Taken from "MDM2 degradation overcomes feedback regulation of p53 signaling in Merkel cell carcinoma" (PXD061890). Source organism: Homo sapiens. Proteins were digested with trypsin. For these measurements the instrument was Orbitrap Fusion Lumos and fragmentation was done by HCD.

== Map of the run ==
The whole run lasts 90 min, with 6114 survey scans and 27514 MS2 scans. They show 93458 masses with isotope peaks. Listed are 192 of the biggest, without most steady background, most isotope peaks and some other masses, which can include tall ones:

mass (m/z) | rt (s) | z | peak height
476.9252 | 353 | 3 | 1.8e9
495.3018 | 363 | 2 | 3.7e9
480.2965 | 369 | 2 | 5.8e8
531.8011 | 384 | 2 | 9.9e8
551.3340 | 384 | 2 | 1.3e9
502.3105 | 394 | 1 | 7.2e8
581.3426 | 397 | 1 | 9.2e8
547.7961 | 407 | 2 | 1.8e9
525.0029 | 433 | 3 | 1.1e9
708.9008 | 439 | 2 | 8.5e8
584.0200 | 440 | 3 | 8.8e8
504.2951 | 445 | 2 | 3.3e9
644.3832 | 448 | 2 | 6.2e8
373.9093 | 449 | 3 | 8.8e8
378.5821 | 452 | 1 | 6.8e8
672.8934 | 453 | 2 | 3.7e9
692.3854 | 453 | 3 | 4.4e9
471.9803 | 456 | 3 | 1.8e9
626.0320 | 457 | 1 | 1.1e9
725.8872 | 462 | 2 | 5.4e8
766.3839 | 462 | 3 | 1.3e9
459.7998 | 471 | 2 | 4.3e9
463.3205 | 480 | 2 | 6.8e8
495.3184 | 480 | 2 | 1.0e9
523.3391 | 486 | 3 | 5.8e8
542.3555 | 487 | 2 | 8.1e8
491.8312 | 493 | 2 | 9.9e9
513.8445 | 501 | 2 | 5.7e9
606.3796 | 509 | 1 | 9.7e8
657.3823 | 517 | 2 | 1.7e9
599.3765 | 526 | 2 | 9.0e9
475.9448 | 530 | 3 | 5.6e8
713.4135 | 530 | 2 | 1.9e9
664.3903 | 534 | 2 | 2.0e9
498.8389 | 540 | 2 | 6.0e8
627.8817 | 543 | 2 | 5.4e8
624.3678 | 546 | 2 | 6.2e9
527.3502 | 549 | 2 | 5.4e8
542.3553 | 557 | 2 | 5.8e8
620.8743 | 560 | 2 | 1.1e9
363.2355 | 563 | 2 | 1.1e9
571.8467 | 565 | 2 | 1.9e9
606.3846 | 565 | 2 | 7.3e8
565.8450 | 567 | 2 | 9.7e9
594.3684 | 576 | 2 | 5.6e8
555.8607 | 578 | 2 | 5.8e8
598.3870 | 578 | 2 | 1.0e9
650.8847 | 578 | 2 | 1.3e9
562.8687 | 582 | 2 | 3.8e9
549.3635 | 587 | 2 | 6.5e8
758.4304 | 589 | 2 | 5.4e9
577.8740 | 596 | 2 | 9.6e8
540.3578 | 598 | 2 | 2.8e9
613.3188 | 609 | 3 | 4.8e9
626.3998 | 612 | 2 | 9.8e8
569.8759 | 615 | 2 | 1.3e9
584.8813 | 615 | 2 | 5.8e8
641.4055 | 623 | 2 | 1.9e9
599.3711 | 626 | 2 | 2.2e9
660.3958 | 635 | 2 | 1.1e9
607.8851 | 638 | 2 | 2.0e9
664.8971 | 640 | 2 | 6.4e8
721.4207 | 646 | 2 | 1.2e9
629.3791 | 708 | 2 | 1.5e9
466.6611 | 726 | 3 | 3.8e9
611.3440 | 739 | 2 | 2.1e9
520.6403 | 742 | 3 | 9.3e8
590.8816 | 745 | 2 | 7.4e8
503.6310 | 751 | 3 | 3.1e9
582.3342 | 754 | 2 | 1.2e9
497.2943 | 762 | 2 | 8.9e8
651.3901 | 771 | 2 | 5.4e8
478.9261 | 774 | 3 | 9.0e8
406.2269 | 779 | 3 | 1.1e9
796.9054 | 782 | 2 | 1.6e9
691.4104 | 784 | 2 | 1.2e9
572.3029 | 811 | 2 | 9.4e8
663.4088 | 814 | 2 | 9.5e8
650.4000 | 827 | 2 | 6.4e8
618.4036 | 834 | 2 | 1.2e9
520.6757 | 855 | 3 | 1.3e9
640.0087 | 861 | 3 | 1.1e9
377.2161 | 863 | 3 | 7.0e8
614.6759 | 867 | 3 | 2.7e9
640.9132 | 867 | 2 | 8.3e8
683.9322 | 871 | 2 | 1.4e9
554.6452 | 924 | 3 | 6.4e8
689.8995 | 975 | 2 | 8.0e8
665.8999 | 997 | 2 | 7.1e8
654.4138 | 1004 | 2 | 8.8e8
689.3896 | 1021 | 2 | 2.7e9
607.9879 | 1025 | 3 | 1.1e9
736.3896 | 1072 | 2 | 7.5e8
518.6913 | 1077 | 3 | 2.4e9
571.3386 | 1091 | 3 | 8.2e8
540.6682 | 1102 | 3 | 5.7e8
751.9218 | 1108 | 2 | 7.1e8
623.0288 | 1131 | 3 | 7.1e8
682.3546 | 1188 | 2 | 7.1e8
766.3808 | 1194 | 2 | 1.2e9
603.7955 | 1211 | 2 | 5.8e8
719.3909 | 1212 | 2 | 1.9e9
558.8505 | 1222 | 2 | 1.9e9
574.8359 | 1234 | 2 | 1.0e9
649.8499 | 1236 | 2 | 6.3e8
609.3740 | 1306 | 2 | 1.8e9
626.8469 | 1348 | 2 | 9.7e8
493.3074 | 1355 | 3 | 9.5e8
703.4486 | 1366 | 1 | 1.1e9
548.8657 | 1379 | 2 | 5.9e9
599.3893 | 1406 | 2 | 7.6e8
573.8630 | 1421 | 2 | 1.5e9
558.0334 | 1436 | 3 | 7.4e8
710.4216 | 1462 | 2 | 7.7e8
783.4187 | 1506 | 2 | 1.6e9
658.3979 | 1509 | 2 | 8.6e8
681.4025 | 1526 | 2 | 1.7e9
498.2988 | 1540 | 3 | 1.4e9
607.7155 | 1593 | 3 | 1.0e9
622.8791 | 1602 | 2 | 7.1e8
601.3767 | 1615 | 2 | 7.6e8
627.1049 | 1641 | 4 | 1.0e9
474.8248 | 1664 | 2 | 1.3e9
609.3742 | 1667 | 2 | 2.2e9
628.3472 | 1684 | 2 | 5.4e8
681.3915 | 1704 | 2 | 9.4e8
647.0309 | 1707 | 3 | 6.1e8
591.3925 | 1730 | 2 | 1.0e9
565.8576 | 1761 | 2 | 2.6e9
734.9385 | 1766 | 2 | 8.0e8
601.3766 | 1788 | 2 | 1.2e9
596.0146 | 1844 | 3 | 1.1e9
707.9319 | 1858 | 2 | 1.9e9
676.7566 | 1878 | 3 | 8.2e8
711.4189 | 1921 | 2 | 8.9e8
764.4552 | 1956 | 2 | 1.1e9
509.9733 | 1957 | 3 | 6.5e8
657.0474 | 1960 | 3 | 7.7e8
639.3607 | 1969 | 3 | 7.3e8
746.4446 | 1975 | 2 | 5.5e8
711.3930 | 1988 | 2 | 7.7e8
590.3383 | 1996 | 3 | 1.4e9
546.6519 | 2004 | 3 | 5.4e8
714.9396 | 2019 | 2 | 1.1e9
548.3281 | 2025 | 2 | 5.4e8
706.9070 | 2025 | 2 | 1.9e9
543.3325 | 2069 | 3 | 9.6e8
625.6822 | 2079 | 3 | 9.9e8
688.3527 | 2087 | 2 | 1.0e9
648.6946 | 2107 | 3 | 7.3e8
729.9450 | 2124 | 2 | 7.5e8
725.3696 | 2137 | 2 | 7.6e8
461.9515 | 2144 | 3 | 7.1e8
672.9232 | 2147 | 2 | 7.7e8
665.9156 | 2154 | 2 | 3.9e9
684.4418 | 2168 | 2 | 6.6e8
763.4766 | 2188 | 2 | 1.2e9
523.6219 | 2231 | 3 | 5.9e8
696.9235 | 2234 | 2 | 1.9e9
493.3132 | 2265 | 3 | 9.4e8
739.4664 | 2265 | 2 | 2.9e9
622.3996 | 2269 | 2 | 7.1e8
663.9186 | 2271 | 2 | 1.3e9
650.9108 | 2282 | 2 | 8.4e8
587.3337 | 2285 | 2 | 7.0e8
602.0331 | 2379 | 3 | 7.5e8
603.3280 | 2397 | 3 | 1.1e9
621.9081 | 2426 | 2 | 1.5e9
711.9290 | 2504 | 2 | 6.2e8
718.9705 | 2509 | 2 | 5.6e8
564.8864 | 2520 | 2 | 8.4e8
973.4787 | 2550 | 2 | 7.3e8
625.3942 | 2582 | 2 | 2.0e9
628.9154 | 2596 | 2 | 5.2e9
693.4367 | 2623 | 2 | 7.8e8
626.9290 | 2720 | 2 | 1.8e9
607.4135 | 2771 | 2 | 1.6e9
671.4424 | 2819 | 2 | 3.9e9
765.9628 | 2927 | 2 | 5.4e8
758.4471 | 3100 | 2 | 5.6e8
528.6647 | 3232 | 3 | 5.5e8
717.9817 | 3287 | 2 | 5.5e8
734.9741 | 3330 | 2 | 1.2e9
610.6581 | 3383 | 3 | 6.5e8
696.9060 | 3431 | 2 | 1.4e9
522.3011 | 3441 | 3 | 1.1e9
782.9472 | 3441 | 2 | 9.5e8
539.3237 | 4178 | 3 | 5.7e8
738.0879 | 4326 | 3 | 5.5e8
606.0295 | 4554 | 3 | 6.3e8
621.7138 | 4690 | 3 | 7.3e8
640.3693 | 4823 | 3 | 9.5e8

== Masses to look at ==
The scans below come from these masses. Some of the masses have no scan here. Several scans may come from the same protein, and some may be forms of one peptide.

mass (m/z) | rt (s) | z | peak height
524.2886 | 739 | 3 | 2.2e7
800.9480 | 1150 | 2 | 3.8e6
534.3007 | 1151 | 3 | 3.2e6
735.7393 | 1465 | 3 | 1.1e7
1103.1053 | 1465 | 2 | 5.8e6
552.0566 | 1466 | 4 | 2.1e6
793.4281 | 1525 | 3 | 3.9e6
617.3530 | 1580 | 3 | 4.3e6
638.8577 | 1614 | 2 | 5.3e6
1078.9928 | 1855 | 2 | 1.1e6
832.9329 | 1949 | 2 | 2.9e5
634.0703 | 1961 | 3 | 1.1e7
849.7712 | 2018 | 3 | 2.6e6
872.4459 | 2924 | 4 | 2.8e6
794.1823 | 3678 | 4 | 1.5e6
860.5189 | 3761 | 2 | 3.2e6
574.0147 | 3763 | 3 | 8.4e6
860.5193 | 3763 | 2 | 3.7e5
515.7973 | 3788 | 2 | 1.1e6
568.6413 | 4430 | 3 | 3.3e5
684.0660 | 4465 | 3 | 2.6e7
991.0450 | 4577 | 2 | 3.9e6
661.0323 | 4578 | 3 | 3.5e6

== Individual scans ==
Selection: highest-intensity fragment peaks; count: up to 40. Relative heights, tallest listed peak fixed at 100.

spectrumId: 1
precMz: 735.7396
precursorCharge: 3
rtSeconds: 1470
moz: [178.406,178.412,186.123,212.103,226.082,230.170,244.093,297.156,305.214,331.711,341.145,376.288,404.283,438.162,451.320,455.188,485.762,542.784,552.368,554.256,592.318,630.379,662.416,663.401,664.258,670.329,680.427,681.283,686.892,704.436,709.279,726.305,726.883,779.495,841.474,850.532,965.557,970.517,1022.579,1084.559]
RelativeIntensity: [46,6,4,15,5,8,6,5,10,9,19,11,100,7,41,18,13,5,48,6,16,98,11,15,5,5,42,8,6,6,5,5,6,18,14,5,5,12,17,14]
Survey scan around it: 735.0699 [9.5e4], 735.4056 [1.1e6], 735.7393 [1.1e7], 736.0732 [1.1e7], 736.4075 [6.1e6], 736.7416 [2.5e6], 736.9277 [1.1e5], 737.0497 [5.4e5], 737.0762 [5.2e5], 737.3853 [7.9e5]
Possible identities:
1) (+304.21)-VPEPNENVGDAVQTK(+304.21) (confidence 99%)
Fragment ions:
404.283: b1
630.379: b3
552.368: y2
680.427: y3
451.320: y1
341.145: internal-EPN
779.495: y4
455.188: internal-PNEN
1022.579: y7
212.103: internal-PN
663.401: y3-NH3
1084.559: b7
841.474: b5
970.517: b6
662.416: y3-H2O
376.288: a1
305.214: intact tag
331.711: y3-H2O 2+
681.283: internal-PEPNEN
244.093: internal-NE
554.256: internal-PNENV
850.532: y5
226.082: internal-NE-H2O
965.557: y6

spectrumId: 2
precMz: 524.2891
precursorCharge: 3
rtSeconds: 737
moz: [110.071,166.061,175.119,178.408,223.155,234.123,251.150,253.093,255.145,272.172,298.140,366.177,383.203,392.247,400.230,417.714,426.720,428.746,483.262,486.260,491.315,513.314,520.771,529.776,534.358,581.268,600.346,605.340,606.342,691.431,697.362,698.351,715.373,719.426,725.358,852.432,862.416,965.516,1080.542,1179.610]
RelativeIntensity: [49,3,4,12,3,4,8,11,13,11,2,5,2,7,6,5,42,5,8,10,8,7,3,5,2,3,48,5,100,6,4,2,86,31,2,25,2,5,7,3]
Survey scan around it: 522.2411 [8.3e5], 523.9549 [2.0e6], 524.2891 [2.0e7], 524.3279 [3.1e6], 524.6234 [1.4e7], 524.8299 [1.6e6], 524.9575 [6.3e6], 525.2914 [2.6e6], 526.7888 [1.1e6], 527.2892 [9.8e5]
Possible identities:
1) (+304.21)-SVDIHDSIQPR (confidence 99%)
Fragment ions:
606.342: b3
715.373: y6
110.071: immonium H
600.346: y5
426.720: y7 2+
719.426: b4
852.432: y7
255.145: y2-NH3
253.093: internal-HD
272.172: y2
486.260: b6 2+
491.315: b2
483.262: y8 2+
251.150: internal-IH
392.247: b1
1080.542: y9
513.314: y4
691.431: a4
400.230: y3
529.776: b7 2+
366.177: internal-DIH
965.516: y8
417.714: y7-H2O 2+
428.746: b5 2+
175.119: y1
697.362: y6-H2O
520.771: b7-H2O 2+
223.155: internal-IH-CO
1179.610: y10
698.351: y6-NH3
383.203: y3-NH3

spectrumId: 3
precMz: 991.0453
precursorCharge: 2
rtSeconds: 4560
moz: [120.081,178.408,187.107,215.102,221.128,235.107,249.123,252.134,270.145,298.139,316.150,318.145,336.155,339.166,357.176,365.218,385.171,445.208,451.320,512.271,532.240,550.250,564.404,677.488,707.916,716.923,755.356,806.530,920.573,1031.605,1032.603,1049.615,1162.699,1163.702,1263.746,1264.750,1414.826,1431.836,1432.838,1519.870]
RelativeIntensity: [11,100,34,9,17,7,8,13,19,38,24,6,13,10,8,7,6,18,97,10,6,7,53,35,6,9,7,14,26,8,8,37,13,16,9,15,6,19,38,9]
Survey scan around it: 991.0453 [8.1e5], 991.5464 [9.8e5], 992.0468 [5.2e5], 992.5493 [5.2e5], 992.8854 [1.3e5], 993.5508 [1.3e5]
Possible identities:
1) DVTFSPATIENELIK(+304.21) (confidence 99%)
Fragment ions:
451.320: y1
564.404: y2
298.139: b3-H2O
1049.615: y6
677.488: y3
187.107: a2
920.573: y5
316.150: b3
1431.836: y10
270.145: internal-PAT
445.208: b4-H2O
221.128: internal-TF-CO
1163.702: y7 isotope
806.530: y4
1162.699: y7
336.155: internal-TFS
252.134: internal-PAT-H2O
120.081: immonium F
512.271: internal-PATIE
339.166: internal-IEN-H2O
1263.746: y8
215.102: b2
249.123: internal-TF
1032.603: y6-H2O isotope
1031.605: y6-H2O
357.176: internal-IEN
235.107: internal-FS
550.250: b5
318.145: internal-TFS-H2O
532.240: b5-H2O

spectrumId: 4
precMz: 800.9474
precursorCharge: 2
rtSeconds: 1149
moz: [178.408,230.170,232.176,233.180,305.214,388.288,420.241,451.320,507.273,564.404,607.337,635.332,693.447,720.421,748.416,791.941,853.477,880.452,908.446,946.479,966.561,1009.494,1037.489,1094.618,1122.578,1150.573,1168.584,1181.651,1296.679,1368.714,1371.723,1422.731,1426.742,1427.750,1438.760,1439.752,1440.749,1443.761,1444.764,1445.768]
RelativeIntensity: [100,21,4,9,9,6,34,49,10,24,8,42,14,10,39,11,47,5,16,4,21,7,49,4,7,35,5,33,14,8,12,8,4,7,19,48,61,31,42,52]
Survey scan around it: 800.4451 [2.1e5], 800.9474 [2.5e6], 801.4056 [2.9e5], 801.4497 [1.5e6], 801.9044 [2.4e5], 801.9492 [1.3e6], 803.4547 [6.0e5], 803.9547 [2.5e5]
Possible identities:
1) (+304.21)-DSQIC(+57.02)ELK(+304.21) (confidence 99%)
Fragment ions:
1037.489: b6
451.320: y1
853.477: y4
635.332: b3
748.416: b4
1150.573: b7
420.241: b1
1181.651: y7
564.404: y2
966.561: y5
908.446: b5
693.447: y3
791.941: p-H2O 2+
720.421: a4
507.273: b2
305.214: intact tag
607.337: a3
1122.578: a7
1009.494: a6
880.452: a5
1094.618: y6

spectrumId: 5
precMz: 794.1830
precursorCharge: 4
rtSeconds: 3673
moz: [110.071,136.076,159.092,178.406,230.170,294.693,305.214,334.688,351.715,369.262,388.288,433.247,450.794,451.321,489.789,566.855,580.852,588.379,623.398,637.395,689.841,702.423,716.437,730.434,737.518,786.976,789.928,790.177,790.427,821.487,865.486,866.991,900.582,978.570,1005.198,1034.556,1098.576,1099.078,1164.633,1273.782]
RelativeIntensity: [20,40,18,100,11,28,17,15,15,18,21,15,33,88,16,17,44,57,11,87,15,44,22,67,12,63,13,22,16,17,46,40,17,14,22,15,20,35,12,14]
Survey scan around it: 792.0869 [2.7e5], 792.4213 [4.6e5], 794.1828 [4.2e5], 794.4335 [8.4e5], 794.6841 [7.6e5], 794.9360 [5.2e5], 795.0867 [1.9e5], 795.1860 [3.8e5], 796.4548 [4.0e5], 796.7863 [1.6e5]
Possible identities:
1) (+304.21)-K(+304.21)YPYLWLC(+57.02)YNGEIYNHK(+304.21) (confidence 99%)
Fragment ions:
451.321: y1
637.395: b5 2+
730.434: b6 2+
786.976: b7 2+
588.379: y2
865.486: y4
702.423: y3
580.852: b4 2+
136.076: immonium Y
866.991: b8 2+
1099.078: b12 2+ isotope
450.794: b2 2+
294.693: y2 2+
790.177: p-NH3 4+ isotope
110.071: immonium H
1098.576: b12 2+
159.092: immonium W
369.262: b1 2+
900.582: b2
305.214: intact tag
790.427: p-NH3 4+ 2nd isotope
489.789: y5 2+
433.247: y4 2+
351.715: y3 2+
978.570: y5
1273.782: b5
789.928: p-NH3 4+
1164.633: y7
737.518: b1

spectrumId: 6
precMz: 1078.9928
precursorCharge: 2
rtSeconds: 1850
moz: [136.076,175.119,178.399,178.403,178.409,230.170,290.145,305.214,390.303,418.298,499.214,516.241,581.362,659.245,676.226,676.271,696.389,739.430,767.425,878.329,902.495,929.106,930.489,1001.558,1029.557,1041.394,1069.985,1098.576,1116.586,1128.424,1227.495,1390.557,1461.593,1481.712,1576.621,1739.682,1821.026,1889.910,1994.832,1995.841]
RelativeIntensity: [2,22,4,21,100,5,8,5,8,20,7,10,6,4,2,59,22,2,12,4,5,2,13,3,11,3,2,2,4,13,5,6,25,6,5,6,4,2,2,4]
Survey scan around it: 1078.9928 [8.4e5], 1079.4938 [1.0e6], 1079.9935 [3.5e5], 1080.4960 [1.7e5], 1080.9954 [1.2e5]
Possible identities:
1) (+304.21)-LYDAYVSYSDC(+57.02)PEDR (confidence 99%)
Fragment ions:
676.271: y5
1461.593: y12
696.389: b3
175.119: y1
418.298: b1
930.489: b5
1128.424: y9
767.425: b4
1029.557: b6
516.241: y4
390.303: a1
290.145: y2
499.214: y4-NH3
1739.682: y14
1481.712: b10
581.362: b2
1390.557: y11
1227.495: y10
305.214: intact tag
1576.621: y13
902.495: a5
1116.586: b7
878.329: y7
659.245: y5-NH3
1041.394: y8
1001.558: a6
739.430: a4
1098.576: b7-H2O
136.076: immonium Y
1069.985: p-H2O 2+

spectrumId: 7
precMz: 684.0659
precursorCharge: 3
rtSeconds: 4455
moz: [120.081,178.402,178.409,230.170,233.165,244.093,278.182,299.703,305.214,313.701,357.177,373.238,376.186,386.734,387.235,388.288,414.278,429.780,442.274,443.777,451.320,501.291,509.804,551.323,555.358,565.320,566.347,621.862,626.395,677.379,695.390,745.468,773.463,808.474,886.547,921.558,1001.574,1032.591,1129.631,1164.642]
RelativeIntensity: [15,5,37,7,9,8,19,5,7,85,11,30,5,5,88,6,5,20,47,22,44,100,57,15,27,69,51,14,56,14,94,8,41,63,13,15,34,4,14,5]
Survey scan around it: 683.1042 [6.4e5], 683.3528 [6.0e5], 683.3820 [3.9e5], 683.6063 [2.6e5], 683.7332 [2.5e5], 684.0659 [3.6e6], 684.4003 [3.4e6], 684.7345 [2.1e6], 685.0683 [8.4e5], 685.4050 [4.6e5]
Possible identities:
1) (+304.21)-HLAFIDQLIEDK(+304.21) (confidence 99%)
Fragment ions:
501.291: b6 2+
695.390: y3
387.235: b4 2+
313.701: b3 2+
565.320: b7 2+
808.474: y4
626.395: b3
566.347: y2
442.274: b1
451.320: y1
773.463: b4
1001.574: b6
555.358: b2
443.777: b5 2+
278.182: b2 2+
921.558: y5
120.081: immonium F
677.379: y3-H2O
621.862: b8 2+
1129.631: b7
886.547: b5
357.177: internal-IDQ
244.093: internal-DQ
745.468: a4
305.214: intact tag
376.186: internal-FID
1164.642: y7
414.278: a1
1032.591: y6-NH3

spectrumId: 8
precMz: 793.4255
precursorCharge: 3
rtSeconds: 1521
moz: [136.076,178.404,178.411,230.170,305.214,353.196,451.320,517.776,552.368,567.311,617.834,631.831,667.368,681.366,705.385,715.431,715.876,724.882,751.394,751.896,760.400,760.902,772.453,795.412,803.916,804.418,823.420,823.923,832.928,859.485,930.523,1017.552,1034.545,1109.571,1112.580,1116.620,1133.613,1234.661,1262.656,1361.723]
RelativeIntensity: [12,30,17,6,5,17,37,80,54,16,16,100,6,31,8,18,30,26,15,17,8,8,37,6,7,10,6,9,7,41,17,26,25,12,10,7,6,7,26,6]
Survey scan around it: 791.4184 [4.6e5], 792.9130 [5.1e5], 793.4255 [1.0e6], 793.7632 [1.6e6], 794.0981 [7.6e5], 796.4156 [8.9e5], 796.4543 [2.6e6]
Possible identities:
1) (+304.21)-REDTLDVEVSASGYTK(+304.21) (confidence 99%)
Fragment ions:
631.831: b8 2+
517.776: b6 2+
552.368: y2
859.485: y5
772.453: y4
451.320: y1
681.366: b9 2+
715.876: b10-H2O 2+
1017.552: y7
724.882: b10 2+
1262.656: b8
1034.545: b6
715.431: y3
353.196: b3 2+
751.896: b11-H2O 2+ isotope
930.523: y6
567.311: b7 2+
751.394: b11-H2O 2+
136.076: immonium Y
804.418: b12 2+ isotope
823.923: b13-H2O 2+ isotope
760.902: b11 2+ isotope
705.385: b3
760.400: b11 2+
1116.620: y8
1234.661: a8
803.916: b12 2+
823.420: b13-H2O 2+
1361.723: b9
1133.613: b7
305.214: intact tag

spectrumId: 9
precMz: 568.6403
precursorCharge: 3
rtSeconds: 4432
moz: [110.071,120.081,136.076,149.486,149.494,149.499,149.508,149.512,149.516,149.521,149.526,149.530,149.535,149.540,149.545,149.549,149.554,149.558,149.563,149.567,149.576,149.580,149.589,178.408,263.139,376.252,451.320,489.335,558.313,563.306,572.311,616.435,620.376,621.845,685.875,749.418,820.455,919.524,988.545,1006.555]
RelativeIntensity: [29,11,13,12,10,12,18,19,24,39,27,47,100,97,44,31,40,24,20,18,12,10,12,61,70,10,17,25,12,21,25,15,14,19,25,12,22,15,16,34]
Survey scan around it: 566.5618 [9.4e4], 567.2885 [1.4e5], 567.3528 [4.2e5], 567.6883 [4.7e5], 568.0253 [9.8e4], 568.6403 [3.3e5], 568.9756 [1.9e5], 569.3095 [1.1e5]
Possible identities:
1) (+304.21)-ALMEAVSHVQAPF (confidence 99%)
Fragment ions:
263.139: y2
1006.555: b7
110.071: immonium H
685.875: b10 2+
489.335: b2
572.311: b8 2+
820.455: b5
563.306: b8-H2O 2+
621.845: b9 2+
988.545: b7-H2O
919.524: b6
620.376: b3
749.418: b4
120.081: immonium F
376.252: b1

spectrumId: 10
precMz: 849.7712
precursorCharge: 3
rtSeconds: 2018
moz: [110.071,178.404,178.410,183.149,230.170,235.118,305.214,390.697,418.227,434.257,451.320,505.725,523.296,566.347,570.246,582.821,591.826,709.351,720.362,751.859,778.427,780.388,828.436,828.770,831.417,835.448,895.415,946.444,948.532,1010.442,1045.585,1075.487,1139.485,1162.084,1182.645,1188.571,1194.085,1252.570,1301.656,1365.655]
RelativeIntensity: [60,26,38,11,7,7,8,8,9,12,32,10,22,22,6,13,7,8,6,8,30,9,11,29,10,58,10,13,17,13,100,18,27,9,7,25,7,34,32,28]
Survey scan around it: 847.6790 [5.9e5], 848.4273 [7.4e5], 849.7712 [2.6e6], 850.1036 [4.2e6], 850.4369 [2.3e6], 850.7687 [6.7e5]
Possible identities:
1) (+304.21)-EM(+15.99)QADDELLHPLGPDDK(+304.21) (confidence 99%)
Fragment ions:
1045.585: y7
110.071: immonium H
835.448: y5
1252.570: b8
451.320: y1
1301.656: b9-CH4SO
778.427: y4
828.770: p-CH4SO 3+ isotope
1365.655: b9
1139.485: b7
1188.571: b8-CH4SO
523.296: y7 2+
566.347: y2
1075.487: b7-CH4SO
948.532: y6
582.821: y8-H2O 2+
1010.442: b6
946.444: b6-CH4SO
434.257: b1
828.436: p-CH4SO 3+
895.415: b5
831.417: b5-CH4SO
780.388: b4
418.227: y5 2+
751.859: b10 2+
709.351: b3
305.214: intact tag
591.826: y8 2+
1182.645: y8
235.118: internal-HP

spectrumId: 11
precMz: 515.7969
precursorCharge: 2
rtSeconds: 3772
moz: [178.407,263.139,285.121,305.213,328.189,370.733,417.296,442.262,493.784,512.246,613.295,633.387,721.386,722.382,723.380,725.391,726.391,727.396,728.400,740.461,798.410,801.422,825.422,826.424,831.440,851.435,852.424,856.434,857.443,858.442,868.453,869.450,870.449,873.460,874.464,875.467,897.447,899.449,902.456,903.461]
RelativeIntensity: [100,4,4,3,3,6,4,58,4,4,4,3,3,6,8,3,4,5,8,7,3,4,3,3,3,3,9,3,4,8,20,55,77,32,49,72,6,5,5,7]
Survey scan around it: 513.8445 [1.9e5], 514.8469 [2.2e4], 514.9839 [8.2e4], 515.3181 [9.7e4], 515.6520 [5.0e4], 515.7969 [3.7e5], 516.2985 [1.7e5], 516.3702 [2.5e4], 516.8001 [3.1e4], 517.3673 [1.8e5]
Possible identities: unknown

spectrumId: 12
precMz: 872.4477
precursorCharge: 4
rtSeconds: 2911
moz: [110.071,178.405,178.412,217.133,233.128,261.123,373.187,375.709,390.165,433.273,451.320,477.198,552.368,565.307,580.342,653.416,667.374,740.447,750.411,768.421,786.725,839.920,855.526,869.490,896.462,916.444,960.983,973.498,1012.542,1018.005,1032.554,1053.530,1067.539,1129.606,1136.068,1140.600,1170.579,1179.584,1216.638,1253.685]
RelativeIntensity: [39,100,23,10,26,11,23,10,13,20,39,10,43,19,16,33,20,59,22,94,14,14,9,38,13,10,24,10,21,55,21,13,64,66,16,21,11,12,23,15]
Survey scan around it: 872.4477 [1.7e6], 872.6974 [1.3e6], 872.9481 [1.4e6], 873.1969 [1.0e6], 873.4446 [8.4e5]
Possible identities:
1) (+304.21)-QFSTPFQLQC(+57.02)HLENVHSPYESTTK(+304.21) (confidence 99%)
Fragment ions:
768.421: b4
1129.606: y7
1067.539: b15 2+
740.447: y4
1018.005: b14 2+
552.368: y2
110.071: immonium H
451.320: y1
869.490: y5
653.416: y3
233.128: internal-PY-CO
960.983: b13 2+
1216.638: y8
373.187: internal-PFQ
750.411: b4-H2O
1140.600: b7
1012.542: b6
1032.554: y6
433.273: b1
667.374: b3
565.307: y7 2+
1136.068: b16 2+
580.342: b2
1253.685: b8
839.920: b11 2+
786.725: b17 3+
896.462: b12 2+
390.165: internal-PYE
1179.584: b17 2+
261.123: internal-PY
1170.579: b17-H2O 2+
916.444: b20 3+
477.198: internal-SPYE
973.498: y14 2+

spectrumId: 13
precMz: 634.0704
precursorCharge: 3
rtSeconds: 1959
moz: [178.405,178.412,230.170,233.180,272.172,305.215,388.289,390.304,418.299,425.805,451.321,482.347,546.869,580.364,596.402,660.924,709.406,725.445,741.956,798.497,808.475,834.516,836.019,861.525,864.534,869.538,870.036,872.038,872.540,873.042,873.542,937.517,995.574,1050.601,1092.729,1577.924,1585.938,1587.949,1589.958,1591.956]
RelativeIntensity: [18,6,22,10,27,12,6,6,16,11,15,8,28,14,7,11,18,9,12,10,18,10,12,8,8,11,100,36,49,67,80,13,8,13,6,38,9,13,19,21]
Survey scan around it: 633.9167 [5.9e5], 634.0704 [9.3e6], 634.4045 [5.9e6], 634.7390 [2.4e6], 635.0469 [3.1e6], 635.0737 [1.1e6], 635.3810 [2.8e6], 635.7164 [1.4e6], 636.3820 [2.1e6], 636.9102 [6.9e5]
Possible identities:
1) (+304.21)-LK(+304.21)LEVEEK(+304.21) (confidence 99%)
Fragment ions:
546.869: b4 2+
709.406: y3
808.475: y4
418.299: b1
451.321: y1
580.364: y2
1050.601: y6
937.517: y5
305.215: intact tag
741.956: y7 2+
660.924: b6 2+
425.805: b2 2+
725.445: b7 2+
482.347: b3 2+
596.402: b5 2+
1092.729: b4
390.304: a1

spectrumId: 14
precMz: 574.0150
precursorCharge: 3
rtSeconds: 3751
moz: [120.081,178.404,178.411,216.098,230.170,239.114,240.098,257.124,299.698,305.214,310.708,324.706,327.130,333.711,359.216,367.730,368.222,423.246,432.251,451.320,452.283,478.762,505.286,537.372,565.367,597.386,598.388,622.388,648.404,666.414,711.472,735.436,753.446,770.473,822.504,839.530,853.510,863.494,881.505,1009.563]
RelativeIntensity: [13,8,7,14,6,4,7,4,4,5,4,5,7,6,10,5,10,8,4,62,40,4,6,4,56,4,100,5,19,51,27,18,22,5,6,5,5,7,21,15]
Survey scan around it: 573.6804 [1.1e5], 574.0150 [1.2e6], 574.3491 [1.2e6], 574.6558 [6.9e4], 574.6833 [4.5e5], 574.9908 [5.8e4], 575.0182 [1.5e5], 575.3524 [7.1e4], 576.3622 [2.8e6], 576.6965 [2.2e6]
Possible identities:
1) (+304.21)-FLTSQQLFK(+304.21) (confidence 99%)
Fragment ions:
598.388: y2
451.320: y1
565.367: b2
666.414: b3
452.283: b1
711.472: y3
753.446: b4
881.505: b5
648.404: b3-H2O
735.436: b4-H2O
1009.563: b6
216.098: internal-SQ
120.081: immonium F
863.494: b5-H2O
822.504: y4-NH3
839.530: y4
305.214: intact tag
853.510: a5
299.698: y2 2+
257.124: internal-QQ
537.372: a2

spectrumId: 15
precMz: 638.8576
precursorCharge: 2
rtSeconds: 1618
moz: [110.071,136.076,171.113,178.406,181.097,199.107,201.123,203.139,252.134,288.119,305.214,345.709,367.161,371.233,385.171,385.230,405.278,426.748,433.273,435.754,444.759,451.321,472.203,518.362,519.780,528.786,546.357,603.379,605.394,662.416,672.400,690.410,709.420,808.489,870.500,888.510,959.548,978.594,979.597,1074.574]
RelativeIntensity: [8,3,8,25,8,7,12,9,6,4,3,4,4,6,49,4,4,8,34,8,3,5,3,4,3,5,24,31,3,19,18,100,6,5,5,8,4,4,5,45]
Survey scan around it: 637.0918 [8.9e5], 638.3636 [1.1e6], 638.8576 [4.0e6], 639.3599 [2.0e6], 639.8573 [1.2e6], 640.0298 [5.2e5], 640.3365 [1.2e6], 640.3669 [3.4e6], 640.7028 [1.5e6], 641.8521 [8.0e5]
Possible identities:
1) (+304.21)-QLGSPTADLA (confidence 99%)
Fragment ions:
690.410: b4
385.171: internal-PTAD
1074.574: b8
433.273: b1
603.379: b3
546.357: b2
662.416: a4
672.400: b4-H2O
203.139: y2
171.113: internal-LG
888.510: b6
181.097: internal-PT-H2O
199.107: internal-PT
870.500: b6-H2O
405.278: a1
518.362: a2
288.119: internal-TAD
959.548: b7
305.214: intact tag

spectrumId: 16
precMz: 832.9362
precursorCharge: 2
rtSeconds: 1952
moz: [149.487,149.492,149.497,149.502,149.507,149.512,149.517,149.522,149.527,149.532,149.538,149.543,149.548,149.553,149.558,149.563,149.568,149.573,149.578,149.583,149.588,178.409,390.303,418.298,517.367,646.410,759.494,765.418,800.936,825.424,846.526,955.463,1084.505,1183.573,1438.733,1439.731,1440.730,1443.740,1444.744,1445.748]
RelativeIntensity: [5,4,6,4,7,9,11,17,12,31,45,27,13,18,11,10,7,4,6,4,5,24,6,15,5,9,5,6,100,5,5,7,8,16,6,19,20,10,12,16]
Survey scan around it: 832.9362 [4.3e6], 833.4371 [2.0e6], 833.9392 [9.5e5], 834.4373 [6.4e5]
Possible identities:
1) (+304.21)-IVEISYYNM(+15.99)GR (confidence 90%)
Fragment ions:
800.936: p-CH4SO 2+
1183.573: y10-CH4SO
418.298: b1
646.410: b3
1084.505: y9-CH4SO
955.463: y8-CH4SO
390.303: a1
517.367: b2
846.526: b5
759.494: b4

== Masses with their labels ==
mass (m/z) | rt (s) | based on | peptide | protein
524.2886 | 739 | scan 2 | (+304.21)-SVDIHDSIQPR | ARFGEF1
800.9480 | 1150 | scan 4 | (+304.21)-DSQIC(+57.02)ELK(+304.21) | MANF (or a close relative)
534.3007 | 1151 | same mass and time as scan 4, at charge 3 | (+304.21)-DSQIC(+57.02)ELK(+304.21) | MANF (or a close relative)
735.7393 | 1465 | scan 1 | (+304.21)-VPEPNENVGDAVQTK(+304.21) | POGZ
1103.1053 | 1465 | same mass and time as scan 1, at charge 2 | (+304.21)-VPEPNENVGDAVQTK(+304.21) | POGZ
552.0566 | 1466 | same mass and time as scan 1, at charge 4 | (+304.21)-VPEPNENVGDAVQTK(+304.21) | POGZ
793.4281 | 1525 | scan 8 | (+304.21)-REDTLDVEVSASGYTK(+304.21) | RIOK2
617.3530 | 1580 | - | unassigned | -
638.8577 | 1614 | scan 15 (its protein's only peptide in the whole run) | (+304.21)-QLGSPTADLA | SIPA1 (rests on one peptide)
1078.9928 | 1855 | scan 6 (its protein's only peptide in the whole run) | (+304.21)-LYDAYVSYSDC(+57.02)PEDR | SIGIRR (rests on one peptide)
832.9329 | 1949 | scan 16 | (+304.21)-IVEISYYNM(+15.99)GR | ARFGEF1
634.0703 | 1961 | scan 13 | (+304.21)-LK(+304.21)LEVEEK(+304.21) | CEP131
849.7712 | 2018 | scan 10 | (+304.21)-EM(+15.99)QADDELLHPLGPDDK(+304.21) | RIOK2
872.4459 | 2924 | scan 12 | (+304.21)-QFSTPFQLQC(+57.02)HLENVHSPYESTTK(+304.21) | POGZ
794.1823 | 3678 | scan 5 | (+304.21)-K(+304.21)YPYLWLC(+57.02)YNGEIYNHK(+304.21) | ASNS
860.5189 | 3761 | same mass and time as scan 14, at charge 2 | (+304.21)-FLTSQQLFK(+304.21) | ARFGEF1
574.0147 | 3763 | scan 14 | (+304.21)-FLTSQQLFK(+304.21) | ARFGEF1
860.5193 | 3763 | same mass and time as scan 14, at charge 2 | (+304.21)-FLTSQQLFK(+304.21) | ARFGEF1
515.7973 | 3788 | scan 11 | unassigned | -
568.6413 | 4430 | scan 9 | (+304.21)-ALMEAVSHVQAPF | ARFGEF1
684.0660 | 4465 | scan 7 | (+304.21)-HLAFIDQLIEDK(+304.21) | CEP131
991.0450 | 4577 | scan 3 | DVTFSPATIENELIK(+304.21) | MANF
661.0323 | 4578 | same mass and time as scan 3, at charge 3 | DVTFSPATIENELIK(+304.21) | MANF

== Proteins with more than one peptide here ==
- Scans 1 and 12: 2 peptides of Pogo transposable element with ZNF domain (POGZ, Q7Z3K3). These scans cover residues 450-464 and 538-561 of its 1410 residues.
- Scans 2, 9, 14 and 16: 4 peptides of Brefeldin A-inhibited guanine nucleotide-exchange protein 1 (ARFGEF1, Q9Y6D6). These scans cover residues 924-936, 1169-1179, 1569-1579 and 1673-1681 of its 1849 residues.
- Scans 3 and 4: 2 peptides of Mesencephalic astrocyte-derived neurotrophic factor (MANF, P55145). These scans cover residues 48-62 and 113-120 of its 182 residues. 1 of the peptides could also come from a close relative.
- Scans 7 and 13: 2 peptides of Centrosomal protein of 131 kDa (CEP131, Q9UPN4). These scans cover residues 576-583 and 630-641 of its 1083 residues.
- Scans 8 and 10: 2 peptides of Serine/threonine-protein kinase RIO2 (RIOK2, Q9BVS4). These scans cover residues 292-324 of its 552 residues.